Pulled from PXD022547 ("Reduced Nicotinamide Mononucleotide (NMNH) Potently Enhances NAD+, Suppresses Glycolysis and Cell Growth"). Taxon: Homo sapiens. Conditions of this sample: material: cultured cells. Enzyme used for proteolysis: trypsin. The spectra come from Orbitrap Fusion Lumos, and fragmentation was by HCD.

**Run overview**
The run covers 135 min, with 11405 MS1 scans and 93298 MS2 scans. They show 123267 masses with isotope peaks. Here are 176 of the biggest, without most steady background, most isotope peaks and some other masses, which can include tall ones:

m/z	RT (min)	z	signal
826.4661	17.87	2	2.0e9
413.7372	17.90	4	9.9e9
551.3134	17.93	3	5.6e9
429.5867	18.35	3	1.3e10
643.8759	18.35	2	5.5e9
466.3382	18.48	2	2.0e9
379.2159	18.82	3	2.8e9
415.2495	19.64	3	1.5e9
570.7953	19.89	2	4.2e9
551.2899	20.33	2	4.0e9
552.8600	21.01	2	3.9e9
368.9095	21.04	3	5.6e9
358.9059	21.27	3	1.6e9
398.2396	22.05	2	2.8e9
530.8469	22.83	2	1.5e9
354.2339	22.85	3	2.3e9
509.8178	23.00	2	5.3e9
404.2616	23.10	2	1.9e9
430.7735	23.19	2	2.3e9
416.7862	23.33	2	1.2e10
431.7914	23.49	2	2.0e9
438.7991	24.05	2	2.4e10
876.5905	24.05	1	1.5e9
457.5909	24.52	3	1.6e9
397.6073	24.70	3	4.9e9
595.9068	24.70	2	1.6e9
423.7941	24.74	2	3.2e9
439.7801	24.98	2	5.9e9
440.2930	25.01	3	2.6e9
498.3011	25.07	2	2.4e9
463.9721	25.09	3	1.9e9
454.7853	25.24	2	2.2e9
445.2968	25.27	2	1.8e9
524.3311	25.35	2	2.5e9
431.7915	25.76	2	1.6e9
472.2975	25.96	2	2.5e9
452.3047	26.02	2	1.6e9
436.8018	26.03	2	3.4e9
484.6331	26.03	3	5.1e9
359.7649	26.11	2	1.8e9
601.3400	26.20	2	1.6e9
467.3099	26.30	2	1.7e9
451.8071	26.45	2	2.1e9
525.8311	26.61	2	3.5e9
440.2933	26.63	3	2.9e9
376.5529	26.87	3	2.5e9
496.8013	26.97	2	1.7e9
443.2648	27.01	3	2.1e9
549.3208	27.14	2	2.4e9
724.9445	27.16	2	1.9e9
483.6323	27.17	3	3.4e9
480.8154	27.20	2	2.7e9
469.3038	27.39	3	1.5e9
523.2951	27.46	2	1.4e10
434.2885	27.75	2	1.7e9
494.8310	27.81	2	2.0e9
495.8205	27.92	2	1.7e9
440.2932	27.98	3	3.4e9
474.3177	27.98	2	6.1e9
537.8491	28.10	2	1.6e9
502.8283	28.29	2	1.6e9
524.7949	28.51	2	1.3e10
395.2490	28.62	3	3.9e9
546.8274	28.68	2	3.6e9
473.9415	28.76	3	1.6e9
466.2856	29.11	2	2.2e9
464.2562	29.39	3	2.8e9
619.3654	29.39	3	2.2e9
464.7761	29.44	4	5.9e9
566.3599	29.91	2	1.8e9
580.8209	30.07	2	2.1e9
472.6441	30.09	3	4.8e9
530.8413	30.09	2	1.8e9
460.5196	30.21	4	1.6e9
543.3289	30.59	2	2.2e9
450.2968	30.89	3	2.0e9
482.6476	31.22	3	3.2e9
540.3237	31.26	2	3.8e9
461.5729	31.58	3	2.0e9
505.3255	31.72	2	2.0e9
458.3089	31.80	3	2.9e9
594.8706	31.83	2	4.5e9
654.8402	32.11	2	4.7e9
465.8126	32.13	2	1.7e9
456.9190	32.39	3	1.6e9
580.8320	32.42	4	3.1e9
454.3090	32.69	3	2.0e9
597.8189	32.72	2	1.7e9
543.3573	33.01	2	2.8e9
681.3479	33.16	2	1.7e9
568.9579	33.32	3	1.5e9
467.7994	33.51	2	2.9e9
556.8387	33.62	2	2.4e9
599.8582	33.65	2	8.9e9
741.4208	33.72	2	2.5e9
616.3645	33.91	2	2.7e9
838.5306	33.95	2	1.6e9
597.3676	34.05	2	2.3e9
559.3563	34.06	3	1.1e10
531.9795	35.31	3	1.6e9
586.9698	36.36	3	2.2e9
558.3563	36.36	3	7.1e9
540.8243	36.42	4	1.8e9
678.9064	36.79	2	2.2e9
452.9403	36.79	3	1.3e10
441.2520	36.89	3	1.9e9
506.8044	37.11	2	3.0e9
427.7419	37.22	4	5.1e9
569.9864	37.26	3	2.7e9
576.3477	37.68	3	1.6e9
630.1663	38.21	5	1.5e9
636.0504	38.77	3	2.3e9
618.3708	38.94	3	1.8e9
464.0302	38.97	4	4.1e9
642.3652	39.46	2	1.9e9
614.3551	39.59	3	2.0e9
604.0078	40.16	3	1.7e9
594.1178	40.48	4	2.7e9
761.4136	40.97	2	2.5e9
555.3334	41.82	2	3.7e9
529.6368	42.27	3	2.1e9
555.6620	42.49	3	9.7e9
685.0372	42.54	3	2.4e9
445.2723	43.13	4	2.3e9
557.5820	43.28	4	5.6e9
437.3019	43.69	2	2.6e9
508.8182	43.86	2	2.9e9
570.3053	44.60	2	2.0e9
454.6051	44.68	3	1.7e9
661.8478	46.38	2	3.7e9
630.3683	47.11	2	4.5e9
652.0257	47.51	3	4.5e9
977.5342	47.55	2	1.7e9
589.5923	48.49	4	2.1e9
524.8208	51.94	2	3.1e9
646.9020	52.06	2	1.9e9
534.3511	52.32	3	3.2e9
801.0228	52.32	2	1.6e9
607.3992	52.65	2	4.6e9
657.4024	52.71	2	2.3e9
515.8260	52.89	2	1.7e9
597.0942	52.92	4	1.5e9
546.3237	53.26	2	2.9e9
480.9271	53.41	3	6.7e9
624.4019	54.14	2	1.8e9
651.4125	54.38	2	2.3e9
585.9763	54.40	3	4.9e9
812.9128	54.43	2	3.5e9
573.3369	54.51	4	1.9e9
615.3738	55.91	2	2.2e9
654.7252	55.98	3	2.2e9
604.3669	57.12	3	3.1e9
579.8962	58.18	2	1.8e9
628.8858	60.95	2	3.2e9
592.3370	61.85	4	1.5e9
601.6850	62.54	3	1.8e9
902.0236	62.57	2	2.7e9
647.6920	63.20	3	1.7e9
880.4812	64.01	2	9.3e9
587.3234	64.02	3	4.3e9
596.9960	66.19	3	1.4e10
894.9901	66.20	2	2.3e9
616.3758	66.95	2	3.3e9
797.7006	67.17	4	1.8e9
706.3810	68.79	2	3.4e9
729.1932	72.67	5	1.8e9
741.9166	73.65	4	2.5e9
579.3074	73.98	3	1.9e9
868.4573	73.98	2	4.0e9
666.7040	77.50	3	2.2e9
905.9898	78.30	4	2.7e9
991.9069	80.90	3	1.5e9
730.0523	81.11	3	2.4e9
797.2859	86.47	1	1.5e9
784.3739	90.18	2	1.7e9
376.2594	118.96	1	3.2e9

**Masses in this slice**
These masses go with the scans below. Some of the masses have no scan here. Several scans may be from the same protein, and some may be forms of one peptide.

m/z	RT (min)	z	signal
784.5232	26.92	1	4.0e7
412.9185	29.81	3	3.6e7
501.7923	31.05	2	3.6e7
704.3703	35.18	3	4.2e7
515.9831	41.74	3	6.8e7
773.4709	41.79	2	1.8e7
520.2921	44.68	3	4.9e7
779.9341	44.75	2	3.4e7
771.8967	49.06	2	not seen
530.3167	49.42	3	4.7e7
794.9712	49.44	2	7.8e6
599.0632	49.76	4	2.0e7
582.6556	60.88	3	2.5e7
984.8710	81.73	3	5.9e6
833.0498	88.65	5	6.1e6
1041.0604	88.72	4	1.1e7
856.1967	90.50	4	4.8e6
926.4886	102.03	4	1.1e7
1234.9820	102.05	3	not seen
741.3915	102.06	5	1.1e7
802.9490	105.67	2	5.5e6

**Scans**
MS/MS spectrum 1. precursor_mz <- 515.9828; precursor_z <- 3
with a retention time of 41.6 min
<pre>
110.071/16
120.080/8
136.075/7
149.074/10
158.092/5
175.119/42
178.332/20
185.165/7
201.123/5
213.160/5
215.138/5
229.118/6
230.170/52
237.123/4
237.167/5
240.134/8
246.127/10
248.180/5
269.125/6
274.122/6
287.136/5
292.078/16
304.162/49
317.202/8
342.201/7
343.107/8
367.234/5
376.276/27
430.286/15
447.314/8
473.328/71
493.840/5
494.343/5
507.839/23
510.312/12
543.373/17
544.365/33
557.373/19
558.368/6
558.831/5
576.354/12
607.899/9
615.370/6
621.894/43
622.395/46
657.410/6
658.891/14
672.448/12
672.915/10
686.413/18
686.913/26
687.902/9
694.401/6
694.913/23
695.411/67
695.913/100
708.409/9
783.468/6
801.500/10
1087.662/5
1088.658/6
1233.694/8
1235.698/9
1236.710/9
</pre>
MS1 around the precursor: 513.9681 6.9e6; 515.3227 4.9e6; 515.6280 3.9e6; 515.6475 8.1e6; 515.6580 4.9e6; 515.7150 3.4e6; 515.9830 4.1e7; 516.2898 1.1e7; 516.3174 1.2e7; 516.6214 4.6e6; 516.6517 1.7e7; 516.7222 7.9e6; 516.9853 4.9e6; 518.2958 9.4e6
Fragment matches: 158.092 = y1-NH3 | 175.119 = y1 | 230.170 = whole tag | 287.136 = y2-NH3 | 304.162 = y2 | 317.202 = b1 | 430.286 = b2 | 507.839 = b5++ | 510.312 = prec-NH3+++ | 543.373 = b3 | 557.373 = b6++ | 558.831 = y7++ | 615.370 = y8++ | 621.894 = b7++ | 622.395 = b7++ isotope | 657.410 = b4 | 686.413 = b8++ | 686.913 = b8++ isotope
Interpretation: [TMT6plex]-SILNK[TMT6plex]VEER
Conf.: 99%
From: Spermine synthase (SMS, P52788)

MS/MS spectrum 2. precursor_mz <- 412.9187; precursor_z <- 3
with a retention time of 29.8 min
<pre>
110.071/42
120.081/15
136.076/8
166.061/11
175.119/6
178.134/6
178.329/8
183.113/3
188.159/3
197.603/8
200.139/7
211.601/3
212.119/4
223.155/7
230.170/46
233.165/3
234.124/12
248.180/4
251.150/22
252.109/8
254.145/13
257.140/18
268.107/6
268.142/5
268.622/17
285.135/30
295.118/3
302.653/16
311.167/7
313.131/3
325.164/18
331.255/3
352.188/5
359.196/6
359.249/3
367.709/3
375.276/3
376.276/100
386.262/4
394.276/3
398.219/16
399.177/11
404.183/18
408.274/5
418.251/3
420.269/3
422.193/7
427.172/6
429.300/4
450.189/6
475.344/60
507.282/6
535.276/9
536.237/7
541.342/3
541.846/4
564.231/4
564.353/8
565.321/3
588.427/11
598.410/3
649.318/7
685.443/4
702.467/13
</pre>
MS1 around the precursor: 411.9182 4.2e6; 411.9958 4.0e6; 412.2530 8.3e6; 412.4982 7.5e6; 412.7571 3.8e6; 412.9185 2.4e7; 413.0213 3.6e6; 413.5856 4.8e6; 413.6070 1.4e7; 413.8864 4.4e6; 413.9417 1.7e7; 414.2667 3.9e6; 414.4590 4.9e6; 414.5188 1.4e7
Fragment matches: 110.071 = imm(H) | 120.081 = imm(F) | 223.155 = a2 | 230.170 = whole tag | 251.150 = b2 | 252.109 = int. HN | 257.140 = int. HF-CO | 268.142 = b4++ | 285.135 = int. HF | 325.164 = b5++ | 359.249 = y1-NH3 | 376.276 = y1 | 398.219 = b3 | 399.177 = int. FHN | 420.269 = y5++ | 422.193 = int. HFH | 475.344 = y2 | 507.282 = a4 | 535.276 = b4 | 536.237 = int. HFHN | 588.427 = y3 | 649.318 = b5 | 685.443 = y4-NH3 | 702.467 = y4
Interpretation: LHFHNLVK[TMT6plex]
Conf.: 99%
From: Nucleolar protein 56 (NOP56, O00567)

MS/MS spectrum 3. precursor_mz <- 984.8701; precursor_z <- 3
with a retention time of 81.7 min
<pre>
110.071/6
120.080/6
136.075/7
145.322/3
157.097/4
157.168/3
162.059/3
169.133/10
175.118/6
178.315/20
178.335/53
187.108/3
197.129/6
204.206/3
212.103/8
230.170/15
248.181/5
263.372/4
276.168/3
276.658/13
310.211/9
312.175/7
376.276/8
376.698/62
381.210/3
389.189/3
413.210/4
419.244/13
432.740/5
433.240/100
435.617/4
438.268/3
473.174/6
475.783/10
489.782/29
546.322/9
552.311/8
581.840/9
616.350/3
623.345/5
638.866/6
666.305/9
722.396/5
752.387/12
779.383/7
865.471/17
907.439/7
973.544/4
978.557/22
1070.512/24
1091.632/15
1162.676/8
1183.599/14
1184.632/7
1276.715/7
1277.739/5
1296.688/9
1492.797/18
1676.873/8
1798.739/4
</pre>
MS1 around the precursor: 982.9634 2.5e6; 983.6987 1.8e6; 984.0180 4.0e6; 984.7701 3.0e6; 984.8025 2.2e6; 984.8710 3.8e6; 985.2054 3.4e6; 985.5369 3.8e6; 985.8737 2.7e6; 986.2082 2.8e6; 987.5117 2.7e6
Fragment matches: 110.071 = imm(H) | 136.075 = imm(Y) | 169.133 = int. PV-CO | 175.118 = y1 | 197.129 = int. PV | 212.103 = int. NP | 230.170 = whole tag | 276.168 = y2 | 276.658 = b3++ | 310.211 = int. PVL | 312.175 = b4++ | 376.698 = b5++ | 381.210 = int. PSPV | 433.240 = b6++ | 489.782 = b7++ | 546.322 = b8++ | 552.311 = b3 | 581.840 = b9++ | 623.345 = b4 | 638.866 = b10++ | 666.305 = y6 | 722.396 = b12-NH3++ | 752.387 = b5 | 779.383 = y7 | 865.471 = b6 | 907.439 = y8 | 978.557 = b7 | 1070.512 = y9 | 1091.632 = b8 | 1162.676 = b9 | 1183.599 = y10 | 1276.715 = b10 | 1296.688 = y11 | 1492.797 = y13 | 1676.873 = y15
Interpretation: [TMT6plex]-ANHAELILANPSPVLIYQISSSETR
Conf.: 99%
From: Squalene monooxygenase (SQLE, Q14534)

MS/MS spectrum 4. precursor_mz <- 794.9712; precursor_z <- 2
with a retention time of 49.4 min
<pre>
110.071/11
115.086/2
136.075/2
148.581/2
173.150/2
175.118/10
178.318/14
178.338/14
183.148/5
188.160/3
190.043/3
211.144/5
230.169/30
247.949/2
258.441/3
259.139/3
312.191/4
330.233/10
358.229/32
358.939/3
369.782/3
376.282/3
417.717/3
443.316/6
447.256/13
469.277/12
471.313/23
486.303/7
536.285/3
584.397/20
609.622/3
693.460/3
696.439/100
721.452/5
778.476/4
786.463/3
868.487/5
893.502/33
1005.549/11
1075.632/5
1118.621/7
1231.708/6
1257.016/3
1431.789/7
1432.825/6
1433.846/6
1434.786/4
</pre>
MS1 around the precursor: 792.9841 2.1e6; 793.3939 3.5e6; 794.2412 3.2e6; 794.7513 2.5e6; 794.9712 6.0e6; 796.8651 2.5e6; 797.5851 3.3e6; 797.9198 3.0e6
Fragment matches: 110.071 = imm(H) | 175.118 = y1 | 183.148 = int. PL-CO | 211.144 = int. PL | 230.169 = whole tag | 259.139 = y2-NH3 | 312.191 = int. PLT | 330.233 = a1 | 358.229 = b1 | 443.316 = a2 | 447.256 = b6++ | 469.277 = y4-NH3 | 471.313 = b2 | 486.303 = y4 | 584.397 = b3 | 693.460 = a4 | 696.439 = y6 | 721.452 = b4 | 778.476 = b5 | 786.463 = prec-NH3++ | 868.487 = y8 | 893.502 = b6 | 1005.549 = y9 | 1118.621 = y10 | 1231.708 = y11
Interpretation: [TMT6plex]-QILHGDPLPLTR
Conf.: 99%
From: WD repeat and HMG-box DNA-binding protein 1 (WDHD1, O75717)

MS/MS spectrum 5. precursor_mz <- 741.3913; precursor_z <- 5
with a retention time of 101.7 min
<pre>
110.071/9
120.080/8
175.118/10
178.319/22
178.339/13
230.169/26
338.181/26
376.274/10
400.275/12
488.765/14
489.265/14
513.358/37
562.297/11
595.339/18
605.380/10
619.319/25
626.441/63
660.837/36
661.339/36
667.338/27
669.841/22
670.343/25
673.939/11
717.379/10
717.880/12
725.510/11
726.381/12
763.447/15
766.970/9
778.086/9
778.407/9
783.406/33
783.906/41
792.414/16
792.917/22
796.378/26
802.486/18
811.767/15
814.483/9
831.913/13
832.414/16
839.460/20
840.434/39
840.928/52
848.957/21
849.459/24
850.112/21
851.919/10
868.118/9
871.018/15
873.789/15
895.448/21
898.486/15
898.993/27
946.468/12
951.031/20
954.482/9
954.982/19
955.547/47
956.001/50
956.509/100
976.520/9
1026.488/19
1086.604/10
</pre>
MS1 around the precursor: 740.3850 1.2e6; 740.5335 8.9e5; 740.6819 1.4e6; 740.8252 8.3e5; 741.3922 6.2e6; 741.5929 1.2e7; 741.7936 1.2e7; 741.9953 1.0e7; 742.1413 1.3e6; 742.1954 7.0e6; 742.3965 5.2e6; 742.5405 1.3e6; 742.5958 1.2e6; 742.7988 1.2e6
Fragment matches: 110.071 = imm(H) | 120.080 = imm(F) | 175.118 = y1 | 230.169 = whole tag | 338.181 = y2 | 488.765 = b6++ | 489.265 = b6++ isotope | 562.297 = b7++ | 595.339 = b3 | 619.319 = b8++ | 660.837 = b9-H2O++ | 661.339 = b9-H2O++ isotope | 667.338 = y5 | 669.841 = b9++ | 670.343 = b9++ isotope | 717.379 = b10-H2O++ | 717.880 = b10-H2O++ isotope | 726.381 = b10++ | 783.406 = b11++ | 783.906 = y11-NH3++ | 792.414 = y11++ | 792.917 = y11++ isotope | 796.378 = y6 | 831.913 = b12-NH3++ | 832.414 = b12-NH3++ isotope | 839.460 = b5 | 840.434 = b12++ | 848.957 = y12++ | 849.459 = y12++ isotope | 895.448 = y7 | 898.486 = y13++ | 898.993 = y13++ isotope | 954.482 = b14++ | 954.982 = b14++ isotope | 956.001 = y14++ | 956.509 = y14++ isotope | 976.520 = b6 | 1026.488 = y8
Interpretation: [TMT6plex]-LHDLMHFNTLNNIDVIK[TMT6plex]EAMVESIEYR
Conf.: 99%
From: Cytosolic phospholipase A2 (PLA2G4A, P47712)
Apparently also in the isolation window: [TMT6plex]-VAILVDDMADTC[Carbamidomethyl]GTIC[Carbamidomethyl]HAADK[TMT6plex]LLSAGATK[TMT6plex] (5+), giving 376.274 = y1 | 400.275 = b2 | 513.358 = b3 | 605.380 = y4 | 626.441 = b4 | 725.510 = b5 | 763.447 = y6 | 1086.604 = b8

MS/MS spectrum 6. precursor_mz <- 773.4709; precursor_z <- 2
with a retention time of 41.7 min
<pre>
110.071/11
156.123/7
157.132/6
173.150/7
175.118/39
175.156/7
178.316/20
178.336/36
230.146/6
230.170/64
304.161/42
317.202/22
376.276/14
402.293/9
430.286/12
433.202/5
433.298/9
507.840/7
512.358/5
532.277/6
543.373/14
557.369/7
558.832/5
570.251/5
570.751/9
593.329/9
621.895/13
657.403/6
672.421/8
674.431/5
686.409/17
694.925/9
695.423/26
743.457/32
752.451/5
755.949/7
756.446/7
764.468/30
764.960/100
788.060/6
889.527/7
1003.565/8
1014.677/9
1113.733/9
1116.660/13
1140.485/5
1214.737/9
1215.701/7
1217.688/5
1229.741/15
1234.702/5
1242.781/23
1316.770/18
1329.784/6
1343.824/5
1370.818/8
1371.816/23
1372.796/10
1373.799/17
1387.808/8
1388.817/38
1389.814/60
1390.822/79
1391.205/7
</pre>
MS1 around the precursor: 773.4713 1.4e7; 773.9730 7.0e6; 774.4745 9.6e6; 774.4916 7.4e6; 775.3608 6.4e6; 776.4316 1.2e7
The same neutral mass as scan 1, at another charge and at about the same time. Shared peaks include scan 1's b4, b5++, b6++, b7++, b8++, y1, y2 and y7++.
Fragment matches: 175.118 = y1 | 230.170 = whole tag | 304.161 = y2 | 317.202 = b1 | 402.293 = a2 | 430.286 = b2 | 433.202 = y3 | 507.840 = b5++ | 532.277 = y4 | 543.373 = b3 | 557.369 = b6++ | 558.832 = y7++ | 621.895 = b7++ | 657.403 = b4 | 686.409 = b8++ | 764.468 = prec-H2O++ | 764.960 = prec-NH3++ | 889.527 = y5 | 1003.565 = y6 | 1014.677 = b5 | 1113.733 = b6 | 1116.660 = y7 | 1229.741 = y8 | 1242.781 = b7 | 1343.824 = a8 | 1371.816 = b8
Interpretation: [TMT6plex]-SILNK[TMT6plex]VEER
Conf.: 99%
From: Spermine synthase (SMS, P52788)

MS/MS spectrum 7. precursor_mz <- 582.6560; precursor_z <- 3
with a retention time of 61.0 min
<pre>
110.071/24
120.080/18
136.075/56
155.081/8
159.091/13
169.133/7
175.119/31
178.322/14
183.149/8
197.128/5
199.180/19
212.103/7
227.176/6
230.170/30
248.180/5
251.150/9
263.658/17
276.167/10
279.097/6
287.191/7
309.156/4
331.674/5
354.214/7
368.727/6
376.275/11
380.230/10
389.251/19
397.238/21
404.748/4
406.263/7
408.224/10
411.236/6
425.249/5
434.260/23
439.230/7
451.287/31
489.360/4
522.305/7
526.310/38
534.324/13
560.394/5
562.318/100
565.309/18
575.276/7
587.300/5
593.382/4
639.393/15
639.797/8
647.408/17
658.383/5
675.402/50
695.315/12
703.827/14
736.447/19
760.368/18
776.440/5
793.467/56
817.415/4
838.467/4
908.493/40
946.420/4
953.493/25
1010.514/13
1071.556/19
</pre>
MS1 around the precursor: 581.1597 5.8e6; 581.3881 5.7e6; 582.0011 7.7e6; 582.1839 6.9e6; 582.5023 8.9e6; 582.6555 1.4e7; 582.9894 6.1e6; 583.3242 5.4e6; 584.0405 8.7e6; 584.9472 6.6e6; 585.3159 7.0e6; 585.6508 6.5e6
Fragment matches: 110.071 = imm(H) | 120.080 = imm(F) | 136.075 = imm(Y) | 155.081 = int. GP | 175.119 = y1 | 230.170 = whole tag | 251.150 = int. IH | 263.658 = y4++ | 276.167 = y2 | 279.097 = int. YD | 287.191 = b1 | 368.727 = y6++ | 389.251 = y3 | 397.238 = y7++ | 406.263 = a2 | 434.260 = b2 | 526.310 = y4 | 534.324 = a3 | 562.318 = b3 | 639.393 = y5 | 647.408 = a4 | 675.402 = b4 | 736.447 = y6 | 776.440 = y7-NH3 | 793.467 = y7 | 838.467 = b5 | 908.493 = y8 | 953.493 = b6 | 1010.514 = b7 | 1071.556 = y9
Interpretation: [TMT6plex]-GFQIYDGPIHLTR
Conf.: 99%
From: Cell surface hyaluronidase CEMIP2 (CEMIP2, Q9UHN6)

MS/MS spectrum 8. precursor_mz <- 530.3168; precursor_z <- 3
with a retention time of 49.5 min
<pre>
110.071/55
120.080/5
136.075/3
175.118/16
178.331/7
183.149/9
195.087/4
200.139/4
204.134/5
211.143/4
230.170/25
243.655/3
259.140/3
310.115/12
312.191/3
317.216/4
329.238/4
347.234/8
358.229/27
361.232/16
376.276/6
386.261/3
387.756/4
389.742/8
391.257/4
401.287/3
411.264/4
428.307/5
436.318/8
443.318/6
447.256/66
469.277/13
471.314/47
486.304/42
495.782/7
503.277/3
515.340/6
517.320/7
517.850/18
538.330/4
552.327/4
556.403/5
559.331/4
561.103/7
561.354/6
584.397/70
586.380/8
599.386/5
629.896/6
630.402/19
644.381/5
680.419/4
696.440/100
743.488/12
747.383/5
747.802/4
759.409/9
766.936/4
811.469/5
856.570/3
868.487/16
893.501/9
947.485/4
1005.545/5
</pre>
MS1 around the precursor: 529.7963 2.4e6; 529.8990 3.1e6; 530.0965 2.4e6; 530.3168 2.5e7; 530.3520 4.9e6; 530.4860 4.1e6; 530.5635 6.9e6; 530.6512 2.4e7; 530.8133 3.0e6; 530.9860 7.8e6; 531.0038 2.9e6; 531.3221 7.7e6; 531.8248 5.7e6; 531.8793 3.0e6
The same neutral mass as scan 4, at another charge and at about the same time. Shared peaks include scan 4's b3, b6, b6++, y1, y4, y6, y8 and y9.
Fragment matches: 110.071 = imm(H) | 175.118 = y1 | 183.149 = int. PL-CO | 195.087 = int. HG | 211.143 = int. PL | 230.170 = whole tag | 243.655 = y4++ | 259.140 = y2-NH3 | 310.115 = int. HGD | 312.191 = int. PLT | 358.229 = b1 | 361.232 = b4++ | 389.742 = b5++ | 443.318 = a2 | 447.256 = b6++ | 469.277 = y4-NH3 | 471.314 = b2 | 486.304 = y4 | 495.782 = b7++ | 503.277 = y9++ | 552.327 = b8++ | 556.403 = a3 | 584.397 = b3 | 599.386 = y5 | 696.440 = y6 | 811.469 = y7 | 868.487 = y8 | 893.501 = b6 | 1005.545 = y9
Interpretation: [TMT6plex]-QILHGDPLPLTR
Conf.: 99%
From: WD repeat and HMG-box DNA-binding protein 1 (WDHD1, O75717)

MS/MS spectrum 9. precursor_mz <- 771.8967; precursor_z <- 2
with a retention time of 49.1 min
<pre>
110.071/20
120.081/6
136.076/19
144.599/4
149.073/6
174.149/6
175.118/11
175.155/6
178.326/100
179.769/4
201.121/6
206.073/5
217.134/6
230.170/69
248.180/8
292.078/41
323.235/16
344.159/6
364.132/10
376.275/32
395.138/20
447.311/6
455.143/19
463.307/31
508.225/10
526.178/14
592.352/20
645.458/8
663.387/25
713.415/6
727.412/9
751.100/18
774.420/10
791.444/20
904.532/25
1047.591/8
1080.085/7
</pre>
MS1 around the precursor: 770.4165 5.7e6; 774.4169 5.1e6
Fragment matches: 136.076 = imm(Y) | 230.170 = whole tag | 292.078 = b2 | 376.275 = y1 | 395.138 = int. C[Carbamidomethyl]YA | 455.143 = b3 | 463.307 = y2 | 508.225 = int. C[Carbamidomethyl]YAI | 526.178 = b4 | 592.352 = y3 | 663.387 = y4 | 774.420 = y5-NH3 | 791.444 = y5 | 904.532 = y6
Interpretation: MC[Carbamidomethyl]YAIIQAESK[TMT6plex]
Conf.: 99%
From: MIF4G domain-containing protein (MIF4GD, A9UHW6)

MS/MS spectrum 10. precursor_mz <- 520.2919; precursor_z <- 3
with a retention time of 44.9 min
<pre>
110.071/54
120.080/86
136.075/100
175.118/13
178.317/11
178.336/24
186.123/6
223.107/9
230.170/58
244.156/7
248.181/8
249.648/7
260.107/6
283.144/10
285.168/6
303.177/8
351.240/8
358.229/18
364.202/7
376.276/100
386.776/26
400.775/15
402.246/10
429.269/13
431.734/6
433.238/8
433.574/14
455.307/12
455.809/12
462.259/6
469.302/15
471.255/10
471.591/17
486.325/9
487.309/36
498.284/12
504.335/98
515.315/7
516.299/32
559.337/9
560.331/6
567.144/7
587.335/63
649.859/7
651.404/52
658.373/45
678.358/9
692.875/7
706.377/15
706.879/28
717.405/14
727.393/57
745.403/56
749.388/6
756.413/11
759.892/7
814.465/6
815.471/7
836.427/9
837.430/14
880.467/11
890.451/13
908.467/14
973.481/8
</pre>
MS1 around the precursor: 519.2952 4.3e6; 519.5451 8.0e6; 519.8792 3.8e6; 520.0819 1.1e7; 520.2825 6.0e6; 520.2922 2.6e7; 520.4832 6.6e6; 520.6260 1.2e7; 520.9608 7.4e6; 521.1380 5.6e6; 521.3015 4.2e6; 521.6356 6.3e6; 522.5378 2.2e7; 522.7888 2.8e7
Fragment matches: 120.080 = imm(F) | 136.075 = imm(Y) | 230.170 = whole tag | 244.156 = y2-NH3++ | 358.229 = b1 | 376.276 = y1 | 429.269 = b2 | 486.325 = y2-H2O | 487.309 = y2-NH3 | 498.284 = b3-H2O | 504.335 = y2 | 516.299 = b3 | 559.337 = a4 | 587.335 = b4 | 651.404 = y3 | 658.373 = b5 | 717.405 = a6 | 727.393 = b6-H2O | 745.403 = b6 | 814.465 = y4 | 880.467 = a7 | 890.451 = b7-H2O | 908.467 = b7
Interpretation: [TMT6plex]-QASAASYFQK[TMT6plex]
Conf.: 99%
From: WD repeat and HMG-box DNA-binding protein 1 (WDHD1, O75717)
Apparently also in the isolation window: [TMT6plex]-K[TMT6plex]NVHMNDNVLHSAFEVGAR (5+), giving 175.118 = y1 | 303.177 = y3 | 402.246 = y4 | 678.358 = y6 | 836.427 = y8 | 973.481 = y9

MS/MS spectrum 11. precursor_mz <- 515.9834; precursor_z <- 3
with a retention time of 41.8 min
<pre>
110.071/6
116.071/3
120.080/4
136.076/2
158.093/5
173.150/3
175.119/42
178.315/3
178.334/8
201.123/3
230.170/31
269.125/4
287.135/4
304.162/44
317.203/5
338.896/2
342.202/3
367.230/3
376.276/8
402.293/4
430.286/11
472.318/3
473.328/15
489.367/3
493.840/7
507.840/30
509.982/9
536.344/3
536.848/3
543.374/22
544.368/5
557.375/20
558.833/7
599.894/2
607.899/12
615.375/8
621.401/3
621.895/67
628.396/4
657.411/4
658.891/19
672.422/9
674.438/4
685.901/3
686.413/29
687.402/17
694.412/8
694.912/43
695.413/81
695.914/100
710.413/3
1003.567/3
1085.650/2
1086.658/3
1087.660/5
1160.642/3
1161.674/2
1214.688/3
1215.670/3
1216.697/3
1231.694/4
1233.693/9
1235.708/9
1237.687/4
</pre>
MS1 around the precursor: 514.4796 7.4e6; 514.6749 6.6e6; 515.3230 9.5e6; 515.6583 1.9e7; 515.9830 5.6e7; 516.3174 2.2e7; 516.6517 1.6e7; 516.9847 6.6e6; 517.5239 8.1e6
Same neutral mass as scan 6, in a different charge state and at about the same time. Shared peaks include scan 6's b5++, b6++, b7++, b8++, y1, y2, y6 and y7++.
Fragment matches: 158.093 = y1-NH3 | 175.119 = y1 | 230.170 = whole tag | 287.135 = y2-NH3 | 304.162 = y2 | 317.203 = b1 | 402.293 = a2 | 430.286 = b2 | 507.840 = b5++ | 509.982 = prec-H2O+++ | 543.374 = b3 | 557.375 = b6++ | 558.833 = y7++ | 615.375 = y8++ | 621.895 = b7++ | 657.411 = b4 | 686.413 = b8++ | 1003.567 = y6
Interpretation: [TMT6plex]-SILNK[TMT6plex]VEER
Conf.: 99%
From: Spermine synthase (SMS, P52788)

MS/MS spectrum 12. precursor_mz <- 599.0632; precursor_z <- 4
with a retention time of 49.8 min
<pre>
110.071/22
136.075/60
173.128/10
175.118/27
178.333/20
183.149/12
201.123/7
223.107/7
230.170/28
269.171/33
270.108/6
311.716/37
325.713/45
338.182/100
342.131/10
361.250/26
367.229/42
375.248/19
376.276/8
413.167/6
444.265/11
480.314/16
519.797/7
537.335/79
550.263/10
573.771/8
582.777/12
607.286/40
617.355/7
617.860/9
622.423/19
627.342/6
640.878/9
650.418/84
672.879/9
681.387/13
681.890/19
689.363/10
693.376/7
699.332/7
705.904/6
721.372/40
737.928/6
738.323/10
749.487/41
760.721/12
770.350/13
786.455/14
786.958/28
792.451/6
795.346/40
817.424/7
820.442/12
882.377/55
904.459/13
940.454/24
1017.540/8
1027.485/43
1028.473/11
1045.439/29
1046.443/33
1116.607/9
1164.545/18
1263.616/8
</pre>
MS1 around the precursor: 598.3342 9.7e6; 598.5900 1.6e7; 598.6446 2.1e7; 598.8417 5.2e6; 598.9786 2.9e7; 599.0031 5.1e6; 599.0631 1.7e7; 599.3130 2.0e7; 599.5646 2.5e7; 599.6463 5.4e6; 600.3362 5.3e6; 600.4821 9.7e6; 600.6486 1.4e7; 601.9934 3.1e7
Fragment matches: 110.071 = imm(H) | 136.075 = imm(Y) | 173.128 = a2 | 175.118 = y1 | 201.123 = b2 | 230.170 = whole tag | 573.771 = y10-H2O++ | 582.777 = y10++ | 760.721 = y19+++ | 770.350 = y6 | 940.454 = y8 | 1017.540 = b8 | 1027.485 = y9 | 1164.545 = y10 | 1263.616 = y11
Interpretation: ISGASEK[TMT6plex]DIVHSGLAYTMER
Conf.: 85%
From: Glutamate dehydrogenase 1, mitochondrial (GLUD1, P00367)

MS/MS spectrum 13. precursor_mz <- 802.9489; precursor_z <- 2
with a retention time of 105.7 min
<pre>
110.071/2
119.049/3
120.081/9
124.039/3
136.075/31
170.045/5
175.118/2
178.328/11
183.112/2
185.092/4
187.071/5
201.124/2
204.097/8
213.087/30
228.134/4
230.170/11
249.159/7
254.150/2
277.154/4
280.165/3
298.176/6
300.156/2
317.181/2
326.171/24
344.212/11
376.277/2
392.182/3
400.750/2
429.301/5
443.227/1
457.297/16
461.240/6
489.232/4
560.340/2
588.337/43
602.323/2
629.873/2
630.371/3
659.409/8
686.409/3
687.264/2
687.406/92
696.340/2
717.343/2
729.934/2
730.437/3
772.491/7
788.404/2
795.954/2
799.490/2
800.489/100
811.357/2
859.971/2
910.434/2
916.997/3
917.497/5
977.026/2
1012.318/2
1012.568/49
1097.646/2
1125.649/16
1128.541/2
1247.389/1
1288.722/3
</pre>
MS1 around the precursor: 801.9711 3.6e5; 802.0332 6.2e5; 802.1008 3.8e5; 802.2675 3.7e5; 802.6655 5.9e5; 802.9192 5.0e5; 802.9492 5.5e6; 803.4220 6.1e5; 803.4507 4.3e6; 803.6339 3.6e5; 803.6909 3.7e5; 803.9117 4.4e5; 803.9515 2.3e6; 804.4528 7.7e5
Fragment matches: 136.075 = imm(Y) | 185.092 = int. PD-CO | 187.071 = y2-NH3 | 204.097 = y2 | 213.087 = int. PD | 228.134 = int. LN | 230.170 = whole tag | 249.159 = int. LY-CO | 277.154 = int. LY | 300.156 = y3-NH3 | 317.181 = y3 | 326.171 = int. IPD | 344.212 = b1 | 392.182 = int. DLY | 429.301 = a2 | 457.297 = b2 | 489.232 = int. PDLY | 560.340 = a3 | 588.337 = b3 | 659.409 = a4 | 687.406 = b4 | 772.491 = a5 | 800.489 = b5 | 1012.568 = b7 | 1125.649 = b8 | 1288.722 = b9
Interpretation: [TMT6plex]-NIMVIPDLYLNA
Conf.: 99%
From: Glutamate dehydrogenase 1, mitochondrial (GLUD1, P00367)

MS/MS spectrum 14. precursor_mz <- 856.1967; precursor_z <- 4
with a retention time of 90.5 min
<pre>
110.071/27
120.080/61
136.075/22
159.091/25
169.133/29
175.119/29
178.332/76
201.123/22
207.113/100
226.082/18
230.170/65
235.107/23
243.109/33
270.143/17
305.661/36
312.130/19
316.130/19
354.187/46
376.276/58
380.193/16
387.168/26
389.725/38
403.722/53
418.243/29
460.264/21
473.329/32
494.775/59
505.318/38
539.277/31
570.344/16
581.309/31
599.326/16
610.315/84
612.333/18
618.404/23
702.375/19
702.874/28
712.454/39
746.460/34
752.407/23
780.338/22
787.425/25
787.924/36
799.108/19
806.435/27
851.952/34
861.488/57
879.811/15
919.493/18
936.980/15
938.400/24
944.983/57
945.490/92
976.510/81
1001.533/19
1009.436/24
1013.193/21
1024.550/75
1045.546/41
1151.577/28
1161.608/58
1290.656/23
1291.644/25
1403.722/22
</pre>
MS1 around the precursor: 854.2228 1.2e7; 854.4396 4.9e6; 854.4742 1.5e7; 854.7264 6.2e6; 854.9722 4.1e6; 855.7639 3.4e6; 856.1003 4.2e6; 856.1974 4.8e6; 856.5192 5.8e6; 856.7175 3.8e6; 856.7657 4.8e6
Fragment matches: 110.071 = imm(H) | 120.080 = imm(F) | 175.119 = y1 | 230.170 = whole tag | 270.143 = b3++ | 305.661 = b4++ | 354.187 = b5++ | 403.722 = b6++ | 418.243 = y4 | 460.264 = b7++ | 494.775 = b8-H2O++ | 539.277 = b3 | 570.344 = int. DPK[TMT6plex] | 610.315 = b4 | 780.338 = y7 | 806.435 = b6 | 938.400 = y9 | 976.510 = y16++ | 1009.436 = y10
Interpretation: [TMT6plex]-GHDAPVLSLSFDPK[TMT6plex]DIFLASASC[Carbamidomethyl]DGSVR at M+2
Conf.: 90%
From: WD repeat and HMG-box DNA-binding protein 1 (WDHD1, O75717)

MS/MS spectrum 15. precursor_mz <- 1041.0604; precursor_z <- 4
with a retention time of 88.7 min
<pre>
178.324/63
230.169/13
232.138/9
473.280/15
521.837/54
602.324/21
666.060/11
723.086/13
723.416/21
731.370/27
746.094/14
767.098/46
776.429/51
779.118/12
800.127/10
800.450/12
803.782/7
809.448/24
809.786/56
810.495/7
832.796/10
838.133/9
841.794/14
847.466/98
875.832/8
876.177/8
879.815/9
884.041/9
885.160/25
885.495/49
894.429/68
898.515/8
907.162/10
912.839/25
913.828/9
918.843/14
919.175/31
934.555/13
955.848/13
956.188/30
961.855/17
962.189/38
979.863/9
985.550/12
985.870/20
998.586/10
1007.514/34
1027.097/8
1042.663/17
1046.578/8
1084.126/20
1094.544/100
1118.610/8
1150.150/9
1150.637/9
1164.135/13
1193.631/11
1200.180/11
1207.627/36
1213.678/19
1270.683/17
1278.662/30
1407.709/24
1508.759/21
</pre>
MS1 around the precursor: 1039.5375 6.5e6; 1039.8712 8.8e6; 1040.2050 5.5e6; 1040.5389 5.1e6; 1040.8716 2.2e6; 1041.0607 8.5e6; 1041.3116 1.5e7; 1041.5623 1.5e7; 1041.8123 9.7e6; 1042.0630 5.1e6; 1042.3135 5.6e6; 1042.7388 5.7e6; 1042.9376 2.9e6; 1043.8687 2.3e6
Fragment matches: 230.169 = whole tag | 232.138 = y2 | 473.280 = y4 | 521.837 = b5++ | 602.324 = y5 | 666.060 = b11+++ | 723.086 = b13+++ | 723.416 = b13+++ isotope | 731.370 = y6 | 776.429 = b14+++ | 809.448 = b15+++ | 809.786 = b15+++ isotope | 810.495 = b8++ | 847.466 = b16+++ | 884.041 = b9++ | 885.160 = b17+++ | 885.495 = b17+++ isotope | 894.429 = y7 | 918.843 = b18+++ | 919.175 = b18+++ isotope | 934.555 = b10++ | 961.855 = b19+++ | 962.189 = b19+++ isotope | 985.550 = b20+++ | 998.586 = b11++ | 1007.514 = y8 | 1027.097 = b12++ | 1042.663 = b5 | 1084.126 = b13++ | 1094.544 = y9 | 1164.135 = b14++ | 1207.627 = y10 | 1213.678 = b15++ | 1270.683 = b16++ | 1278.662 = y11 | 1407.709 = y12 | 1508.759 = y13
Interpretation: [TMT6plex]-VLK[TMT6plex]QDGK[TMT6plex]YFTQGNC[Carbamidomethyl]VNLTEALSLYEEQLGR
Conf.: 99%
From: Spermine synthase (SMS, P52788)

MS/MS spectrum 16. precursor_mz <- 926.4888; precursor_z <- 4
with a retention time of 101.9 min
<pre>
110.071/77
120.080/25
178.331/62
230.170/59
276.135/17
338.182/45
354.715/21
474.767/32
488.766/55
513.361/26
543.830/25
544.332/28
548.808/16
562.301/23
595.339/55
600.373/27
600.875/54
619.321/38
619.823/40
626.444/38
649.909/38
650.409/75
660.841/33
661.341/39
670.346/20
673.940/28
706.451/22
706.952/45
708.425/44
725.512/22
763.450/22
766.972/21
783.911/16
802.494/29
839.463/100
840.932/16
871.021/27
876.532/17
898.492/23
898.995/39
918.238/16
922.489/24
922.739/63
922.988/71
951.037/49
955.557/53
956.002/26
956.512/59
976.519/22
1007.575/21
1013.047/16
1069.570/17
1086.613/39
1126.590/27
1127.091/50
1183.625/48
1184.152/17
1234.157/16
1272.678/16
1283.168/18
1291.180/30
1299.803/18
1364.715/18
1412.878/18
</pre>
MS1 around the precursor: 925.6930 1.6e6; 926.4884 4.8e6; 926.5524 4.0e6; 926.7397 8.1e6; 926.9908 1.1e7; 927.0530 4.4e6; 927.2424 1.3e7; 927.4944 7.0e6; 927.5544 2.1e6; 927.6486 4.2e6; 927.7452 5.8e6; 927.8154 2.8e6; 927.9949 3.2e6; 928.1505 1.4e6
The same neutral mass as scan 5, at another charge and at about the same time. Recurring here: scan 5's b5, b6, b6++, b7++, b8++, y2, y13++ and y14++.
Fragment matches: 110.071 = imm(H) | 120.080 = imm(F) | 230.170 = whole tag | 338.182 = y2 | 354.715 = b4++ | 488.766 = b6++ | 562.301 = b7++ | 595.339 = b3 | 619.321 = b8++ | 619.823 = b8++ isotope | 660.841 = b9-H2O++ | 661.341 = b9-H2O++ isotope | 708.425 = b4 | 783.911 = y11-NH3++ | 839.463 = b5 | 840.932 = y26++++ | 898.492 = y13++ | 898.995 = y13++ isotope | 956.002 = y14++ | 956.512 = y14++ isotope | 976.519 = b6 | 1069.570 = y16++ | 1126.590 = y17++ | 1127.091 = y17++ isotope
Interpretation: [TMT6plex]-LHDLMHFNTLNNIDVIK[TMT6plex]EAMVESIEYR
Conf.: 90%
From: Cytosolic phospholipase A2 (PLA2G4A, P47712)

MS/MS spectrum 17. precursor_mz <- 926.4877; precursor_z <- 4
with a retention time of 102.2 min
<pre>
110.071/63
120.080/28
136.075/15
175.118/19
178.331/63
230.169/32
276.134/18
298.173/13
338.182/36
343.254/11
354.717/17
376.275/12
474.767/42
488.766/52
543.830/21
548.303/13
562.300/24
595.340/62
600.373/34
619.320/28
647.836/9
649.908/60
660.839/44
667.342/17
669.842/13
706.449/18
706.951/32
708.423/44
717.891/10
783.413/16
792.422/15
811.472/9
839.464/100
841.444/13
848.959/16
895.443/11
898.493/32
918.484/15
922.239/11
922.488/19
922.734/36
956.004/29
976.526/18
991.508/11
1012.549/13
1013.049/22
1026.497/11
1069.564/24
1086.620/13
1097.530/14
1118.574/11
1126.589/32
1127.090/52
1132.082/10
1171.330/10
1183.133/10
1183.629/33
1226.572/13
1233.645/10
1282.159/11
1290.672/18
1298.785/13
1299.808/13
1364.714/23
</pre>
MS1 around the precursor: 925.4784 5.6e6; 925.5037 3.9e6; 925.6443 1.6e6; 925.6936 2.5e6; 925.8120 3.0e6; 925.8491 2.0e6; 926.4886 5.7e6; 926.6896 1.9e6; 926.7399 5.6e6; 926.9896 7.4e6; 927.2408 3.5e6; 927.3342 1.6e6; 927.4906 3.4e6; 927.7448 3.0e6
Same neutral mass as scan 5, at another charge and at about the same time. Shared peaks include scan 5's y2, y5, y7, y8, y11++, y12++, y13++ and y14++.
Fragment matches: 110.071 = imm(H) | 120.080 = imm(F) | 136.075 = imm(Y) | 175.118 = y1 | 230.169 = whole tag | 298.173 = b3++ | 338.182 = y2 | 343.254 = b1 | 354.717 = b4++ | 488.766 = b6++ | 562.300 = b7++ | 595.340 = b3 | 619.320 = b8++ | 660.839 = b9-H2O++ | 667.342 = y5 | 669.842 = b9++ | 708.423 = b4 | 783.413 = b11++ | 792.422 = y11++ | 811.472 = a5 | 839.464 = b5 | 848.959 = y12++ | 895.443 = y7 | 898.493 = y13++ | 922.239 = prec-NH3++++ | 922.488 = prec-NH3++++ isotope | 922.734 = prec-NH3++++ 2nd isotope | 956.004 = y14++ | 976.526 = b6 | 1012.549 = y15++ | 1013.049 = y15++ isotope | 1026.497 = y8 | 1069.564 = y16++ | 1097.530 = y9 | 1126.589 = y17++ | 1127.090 = y17++ isotope | 1183.133 = y18++ | 1226.572 = y10 | 1233.645 = y19++ | 1282.159 = y20-NH3++ | 1290.672 = y20++
Interpretation: [TMT6plex]-LHDLMHFNTLNNIDVIK[TMT6plex]EAMVESIEYR
Conf.: 99%
From: Cytosolic phospholipase A2 (PLA2G4A, P47712)

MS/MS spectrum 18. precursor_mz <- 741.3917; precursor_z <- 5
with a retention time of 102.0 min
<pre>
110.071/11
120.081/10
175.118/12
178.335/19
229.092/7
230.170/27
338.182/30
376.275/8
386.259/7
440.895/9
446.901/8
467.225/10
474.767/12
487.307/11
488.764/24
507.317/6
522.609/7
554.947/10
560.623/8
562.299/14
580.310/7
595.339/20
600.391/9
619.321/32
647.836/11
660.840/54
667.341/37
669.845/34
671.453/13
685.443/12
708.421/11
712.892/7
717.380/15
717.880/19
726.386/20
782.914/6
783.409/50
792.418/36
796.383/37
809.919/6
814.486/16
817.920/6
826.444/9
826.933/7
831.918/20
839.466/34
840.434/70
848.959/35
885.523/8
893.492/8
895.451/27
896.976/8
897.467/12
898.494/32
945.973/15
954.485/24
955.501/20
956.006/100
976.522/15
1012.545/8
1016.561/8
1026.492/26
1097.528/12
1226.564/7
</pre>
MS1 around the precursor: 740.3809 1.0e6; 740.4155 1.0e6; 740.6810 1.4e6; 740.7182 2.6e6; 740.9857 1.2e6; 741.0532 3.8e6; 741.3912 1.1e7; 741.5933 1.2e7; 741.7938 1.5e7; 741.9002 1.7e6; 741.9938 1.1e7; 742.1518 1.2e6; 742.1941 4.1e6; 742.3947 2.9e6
The same neutral mass as scan 17, in a different charge state and at about the same time. Recurring here: that scan's y8, y9, y10, y11++, y12++, y13++, y14++ and y15++.
Fragment matches: 110.071 = imm(H) | 120.081 = imm(F) | 175.118 = y1 | 229.092 = int. NN | 230.170 = whole tag | 338.182 = y2 | 446.901 = b9+++ | 467.225 = y3 | 487.307 = int. K[TMT6plex]E | 488.764 = b6++ | 522.609 = b11+++ | 560.623 = b12+++ | 562.299 = b7++ | 580.310 = y4 | 595.339 = b3 | 600.391 = int. IK[TMT6plex]E | 619.321 = b8++ | 660.840 = b9-H2O++ | 667.341 = y5 | 669.845 = b9++ | 685.443 = int. DVIK[TMT6plex] | 708.421 = b4 | 717.380 = b10-H2O++ | 717.880 = b10-NH3++ | 726.386 = b10++ | 783.409 = b11++ | 792.418 = y11++ | 796.383 = y6 | 831.918 = b12-NH3++ | 839.466 = b5 | 840.434 = b12++ | 848.959 = y12++ | 895.451 = y7 | 896.976 = b13++ | 898.494 = y13++ | 945.973 = b14-NH3++ | 954.485 = b14++ | 955.501 = y22+++ | 956.006 = y14++ | 976.522 = b6 | 1012.545 = y15++ | 1026.492 = y8 | 1097.528 = y9 | 1226.564 = y10
Interpretation: [TMT6plex]-LHDLMHFNTLNNIDVIK[TMT6plex]EAMVESIEYR
Conf.: 99%
From: Cytosolic phospholipase A2 (PLA2G4A, P47712)

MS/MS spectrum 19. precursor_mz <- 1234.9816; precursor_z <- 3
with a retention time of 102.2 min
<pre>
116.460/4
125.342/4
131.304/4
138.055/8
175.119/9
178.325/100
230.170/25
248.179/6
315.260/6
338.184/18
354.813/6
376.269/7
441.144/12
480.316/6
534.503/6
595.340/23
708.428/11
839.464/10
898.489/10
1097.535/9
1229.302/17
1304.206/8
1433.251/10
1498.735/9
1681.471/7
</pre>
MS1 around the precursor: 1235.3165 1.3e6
The same neutral mass as scan 18, at another charge and at about the same time. Recurring here: that scan's b3, b4, b5, y1, y2, y9 and y13++.
Fragment matches: 175.119 = y1 | 230.170 = whole tag | 315.260 = a1 | 338.184 = y2 | 480.316 = b2 | 595.340 = b3 | 708.428 = b4 | 839.464 = b5 | 898.489 = y13++ | 1097.535 = y9 | 1229.302 = prec-NH3+++
Interpretation: [TMT6plex]-LHDLMHFNTLNNIDVIK[TMT6plex]EAMVESIEYR
Conf.: 90%
From: Cytosolic phospholipase A2 (PLA2G4A, P47712)

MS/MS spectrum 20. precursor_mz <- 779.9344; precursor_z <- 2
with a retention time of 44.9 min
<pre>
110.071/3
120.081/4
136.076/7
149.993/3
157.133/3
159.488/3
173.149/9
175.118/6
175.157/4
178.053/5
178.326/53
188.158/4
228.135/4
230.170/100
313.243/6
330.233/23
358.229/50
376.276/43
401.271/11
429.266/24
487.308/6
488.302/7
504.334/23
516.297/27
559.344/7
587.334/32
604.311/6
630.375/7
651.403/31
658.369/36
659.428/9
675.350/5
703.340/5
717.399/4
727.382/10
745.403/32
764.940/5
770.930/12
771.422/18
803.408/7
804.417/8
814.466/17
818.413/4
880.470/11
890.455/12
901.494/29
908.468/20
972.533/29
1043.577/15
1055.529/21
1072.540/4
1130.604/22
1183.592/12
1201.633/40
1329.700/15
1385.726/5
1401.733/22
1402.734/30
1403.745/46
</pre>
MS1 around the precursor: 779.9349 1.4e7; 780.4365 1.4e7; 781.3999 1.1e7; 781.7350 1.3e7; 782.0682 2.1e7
The same neutral mass as scan 10, at another charge and at about the same time. Shared peaks include that scan's b4, b5, b6, b7, y1, y2, y3 and y4.
Fragment matches: 120.081 = imm(F) | 136.076 = imm(Y) | 230.170 = whole tag | 330.233 = a1 | 358.229 = b1 | 376.276 = y1 | 401.271 = a2 | 429.266 = b2 | 487.308 = y2-NH3 | 488.302 = a3 | 504.334 = y2 | 516.297 = b3 | 559.344 = a4 | 587.334 = b4 | 630.375 = a5 | 651.403 = y3 | 658.369 = b5 | 745.403 = b6 | 770.930 = prec-H2O++ | 771.422 = prec-NH3++ | 814.466 = y4 | 880.470 = a7 | 890.455 = b7-H2O | 901.494 = y5 | 908.468 = b7 | 972.533 = y6 | 1043.577 = y7 | 1055.529 = b8 | 1130.604 = y8 | 1183.592 = b9 | 1201.633 = y9
Interpretation: [TMT6plex]-QASAASYFQK[TMT6plex]
Conf.: 99%
From: WD repeat and HMG-box DNA-binding protein 1 (WDHD1, O75717)

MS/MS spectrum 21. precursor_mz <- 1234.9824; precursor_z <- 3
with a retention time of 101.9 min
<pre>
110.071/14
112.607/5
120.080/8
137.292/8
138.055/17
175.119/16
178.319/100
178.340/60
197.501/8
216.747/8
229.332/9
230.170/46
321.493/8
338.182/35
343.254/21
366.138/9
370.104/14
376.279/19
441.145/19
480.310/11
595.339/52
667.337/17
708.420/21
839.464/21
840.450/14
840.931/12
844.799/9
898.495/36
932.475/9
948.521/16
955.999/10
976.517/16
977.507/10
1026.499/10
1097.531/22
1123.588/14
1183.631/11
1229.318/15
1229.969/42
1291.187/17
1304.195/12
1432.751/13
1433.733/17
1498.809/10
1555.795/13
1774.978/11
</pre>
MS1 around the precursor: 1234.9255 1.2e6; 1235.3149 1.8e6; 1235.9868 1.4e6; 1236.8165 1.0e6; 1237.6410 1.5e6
Same neutral mass as scan 16, in a different charge state and at about the same time. Recurring here: that scan's b3, b4, b5, b6, y2, y13++ and y14++.
Fragment matches: 110.071 = imm(H) | 120.080 = imm(F) | 175.119 = y1 | 230.170 = whole tag | 338.182 = y2 | 343.254 = b1 | 480.310 = b2 | 595.339 = b3 | 667.337 = y5 | 708.420 = b4 | 839.464 = b5 | 840.450 = y12-NH3++ | 898.495 = y13++ | 948.521 = a6 | 955.999 = y14++ | 976.517 = b6 | 1026.499 = y8 | 1097.531 = y9 | 1123.588 = b7 | 1229.318 = prec-NH3+++ | 1432.751 = y22++ | 1433.733 = b10-H2O
Interpretation: [TMT6plex]-LHDLMHFNTLNNIDVIK[TMT6plex]EAMVESIEYR
Conf.: 99%
From: Cytosolic phospholipase A2 (PLA2G4A, P47712)

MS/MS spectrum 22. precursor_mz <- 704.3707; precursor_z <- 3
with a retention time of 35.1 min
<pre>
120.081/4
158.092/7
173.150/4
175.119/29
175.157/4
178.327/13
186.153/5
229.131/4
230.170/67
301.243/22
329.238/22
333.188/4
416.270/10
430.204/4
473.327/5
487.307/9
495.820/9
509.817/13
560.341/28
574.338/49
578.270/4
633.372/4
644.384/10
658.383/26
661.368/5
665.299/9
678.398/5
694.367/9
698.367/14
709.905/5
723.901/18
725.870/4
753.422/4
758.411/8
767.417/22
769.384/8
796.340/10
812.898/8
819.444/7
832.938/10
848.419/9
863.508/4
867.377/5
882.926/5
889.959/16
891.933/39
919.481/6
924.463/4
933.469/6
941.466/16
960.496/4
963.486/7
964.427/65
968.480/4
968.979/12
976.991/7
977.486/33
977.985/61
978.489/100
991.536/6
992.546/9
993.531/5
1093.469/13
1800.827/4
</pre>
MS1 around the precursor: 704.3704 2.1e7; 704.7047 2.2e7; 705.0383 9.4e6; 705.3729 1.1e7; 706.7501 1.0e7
Fragment matches: 158.092 = y1-NH3 | 175.119 = y1 | 229.131 = y2-NH3 | 230.170 = whole tag | 301.243 = a1 | 329.238 = b1 | 333.188 = y3 | 416.270 = b2 | 430.204 = y4-NH3 | 487.307 = b3 | 509.817 = b6++ | 574.338 = b4 | 578.270 = y5 | 633.372 = a5 | 658.383 = b9++ | 661.368 = b5 | 665.299 = y6 | 698.367 = prec-H2O+++ | 723.901 = b10++ | 725.870 = y11++ | 758.411 = b11-H2O++ | 767.417 = b11++ | 769.384 = y12++ | 796.340 = y7 | 812.898 = y13++ | 832.938 = b12++ | 848.419 = y14++ | 867.377 = y8 | 882.926 = y15-H2O++ | 889.959 = b13++ | 891.933 = y15++ | 924.463 = b14-H2O++ | 933.469 = b14++ | 964.427 = y9 | 1093.469 = y10
Interpretation: [TMT6plex]-VSASSK[TMT6plex]EPAMSMNSAR
Conf.: 99%
From: WD repeat and HMG-box DNA-binding protein 1 (WDHD1, O75717)

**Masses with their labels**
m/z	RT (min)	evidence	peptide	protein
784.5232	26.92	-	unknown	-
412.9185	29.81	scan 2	LHFHNLVK[TMT6plex]	NOP56
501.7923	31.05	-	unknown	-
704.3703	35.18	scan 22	[TMT6plex]-VSASSK[TMT6plex]EPAMSMNSAR	WDHD1
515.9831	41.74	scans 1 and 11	[TMT6plex]-SILNK[TMT6plex]VEER	SMS
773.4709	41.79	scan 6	[TMT6plex]-SILNK[TMT6plex]VEER	SMS
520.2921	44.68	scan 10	[TMT6plex]-QASAASYFQK[TMT6plex]	WDHD1
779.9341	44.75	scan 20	[TMT6plex]-QASAASYFQK[TMT6plex]	WDHD1
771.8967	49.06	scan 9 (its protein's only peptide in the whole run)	MC[Carbamidomethyl]YAIIQAESK[TMT6plex]	MIF4GD (rests on one peptide)
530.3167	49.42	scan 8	[TMT6plex]-QILHGDPLPLTR	WDHD1
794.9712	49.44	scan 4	[TMT6plex]-QILHGDPLPLTR	WDHD1
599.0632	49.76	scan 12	ISGASEK[TMT6plex]DIVHSGLAYTMER	GLUD1
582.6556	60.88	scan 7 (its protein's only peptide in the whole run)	[TMT6plex]-GFQIYDGPIHLTR	CEMIP2 (rests on one peptide)
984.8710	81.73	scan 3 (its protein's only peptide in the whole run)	[TMT6plex]-ANHAELILANPSPVLIYQISSSETR	SQLE (rests on one peptide)
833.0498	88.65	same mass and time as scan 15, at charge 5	[TMT6plex]-VLK[TMT6plex]QDGK[TMT6plex]YFTQGNC[Carbamidomethyl]VNLTEALSLYEEQLGR	SMS
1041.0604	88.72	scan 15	[TMT6plex]-VLK[TMT6plex]QDGK[TMT6plex]YFTQGNC[Carbamidomethyl]VNLTEALSLYEEQLGR	SMS
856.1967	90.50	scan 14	[TMT6plex]-GHDAPVLSLSFDPK[TMT6plex]DIFLASASC[Carbamidomethyl]DGSVR at M+2	WDHD1
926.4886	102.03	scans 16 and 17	[TMT6plex]-LHDLMHFNTLNNIDVIK[TMT6plex]EAMVESIEYR	PLA2G4A
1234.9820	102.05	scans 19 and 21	[TMT6plex]-LHDLMHFNTLNNIDVIK[TMT6plex]EAMVESIEYR	PLA2G4A
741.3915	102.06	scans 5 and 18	[TMT6plex]-LHDLMHFNTLNNIDVIK[TMT6plex]EAMVESIEYR	PLA2G4A
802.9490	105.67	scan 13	[TMT6plex]-NIMVIPDLYLNA	GLUD1

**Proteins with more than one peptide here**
- Scans 1, 6, 11 and 15: 2 peptides of Spermine synthase (SMS, P52788). These scans cover residues 88-96 and 305-334 of its 366 residues.
- Scans 4, 8, 10, 14, 20 and 22: 4 peptides of WD repeat and HMG-box DNA-binding protein 1 (WDHD1, O75717). These scans cover residues 134-161, 612-623, 916-931 and 972-981 of its 1129 residues.
- Scans 12 and 13: 2 peptides of Glutamate dehydrogenase 1, mitochondrial (GLUD1, P00367). These scans cover residues 421-432 and 497-516 of its 558 residues.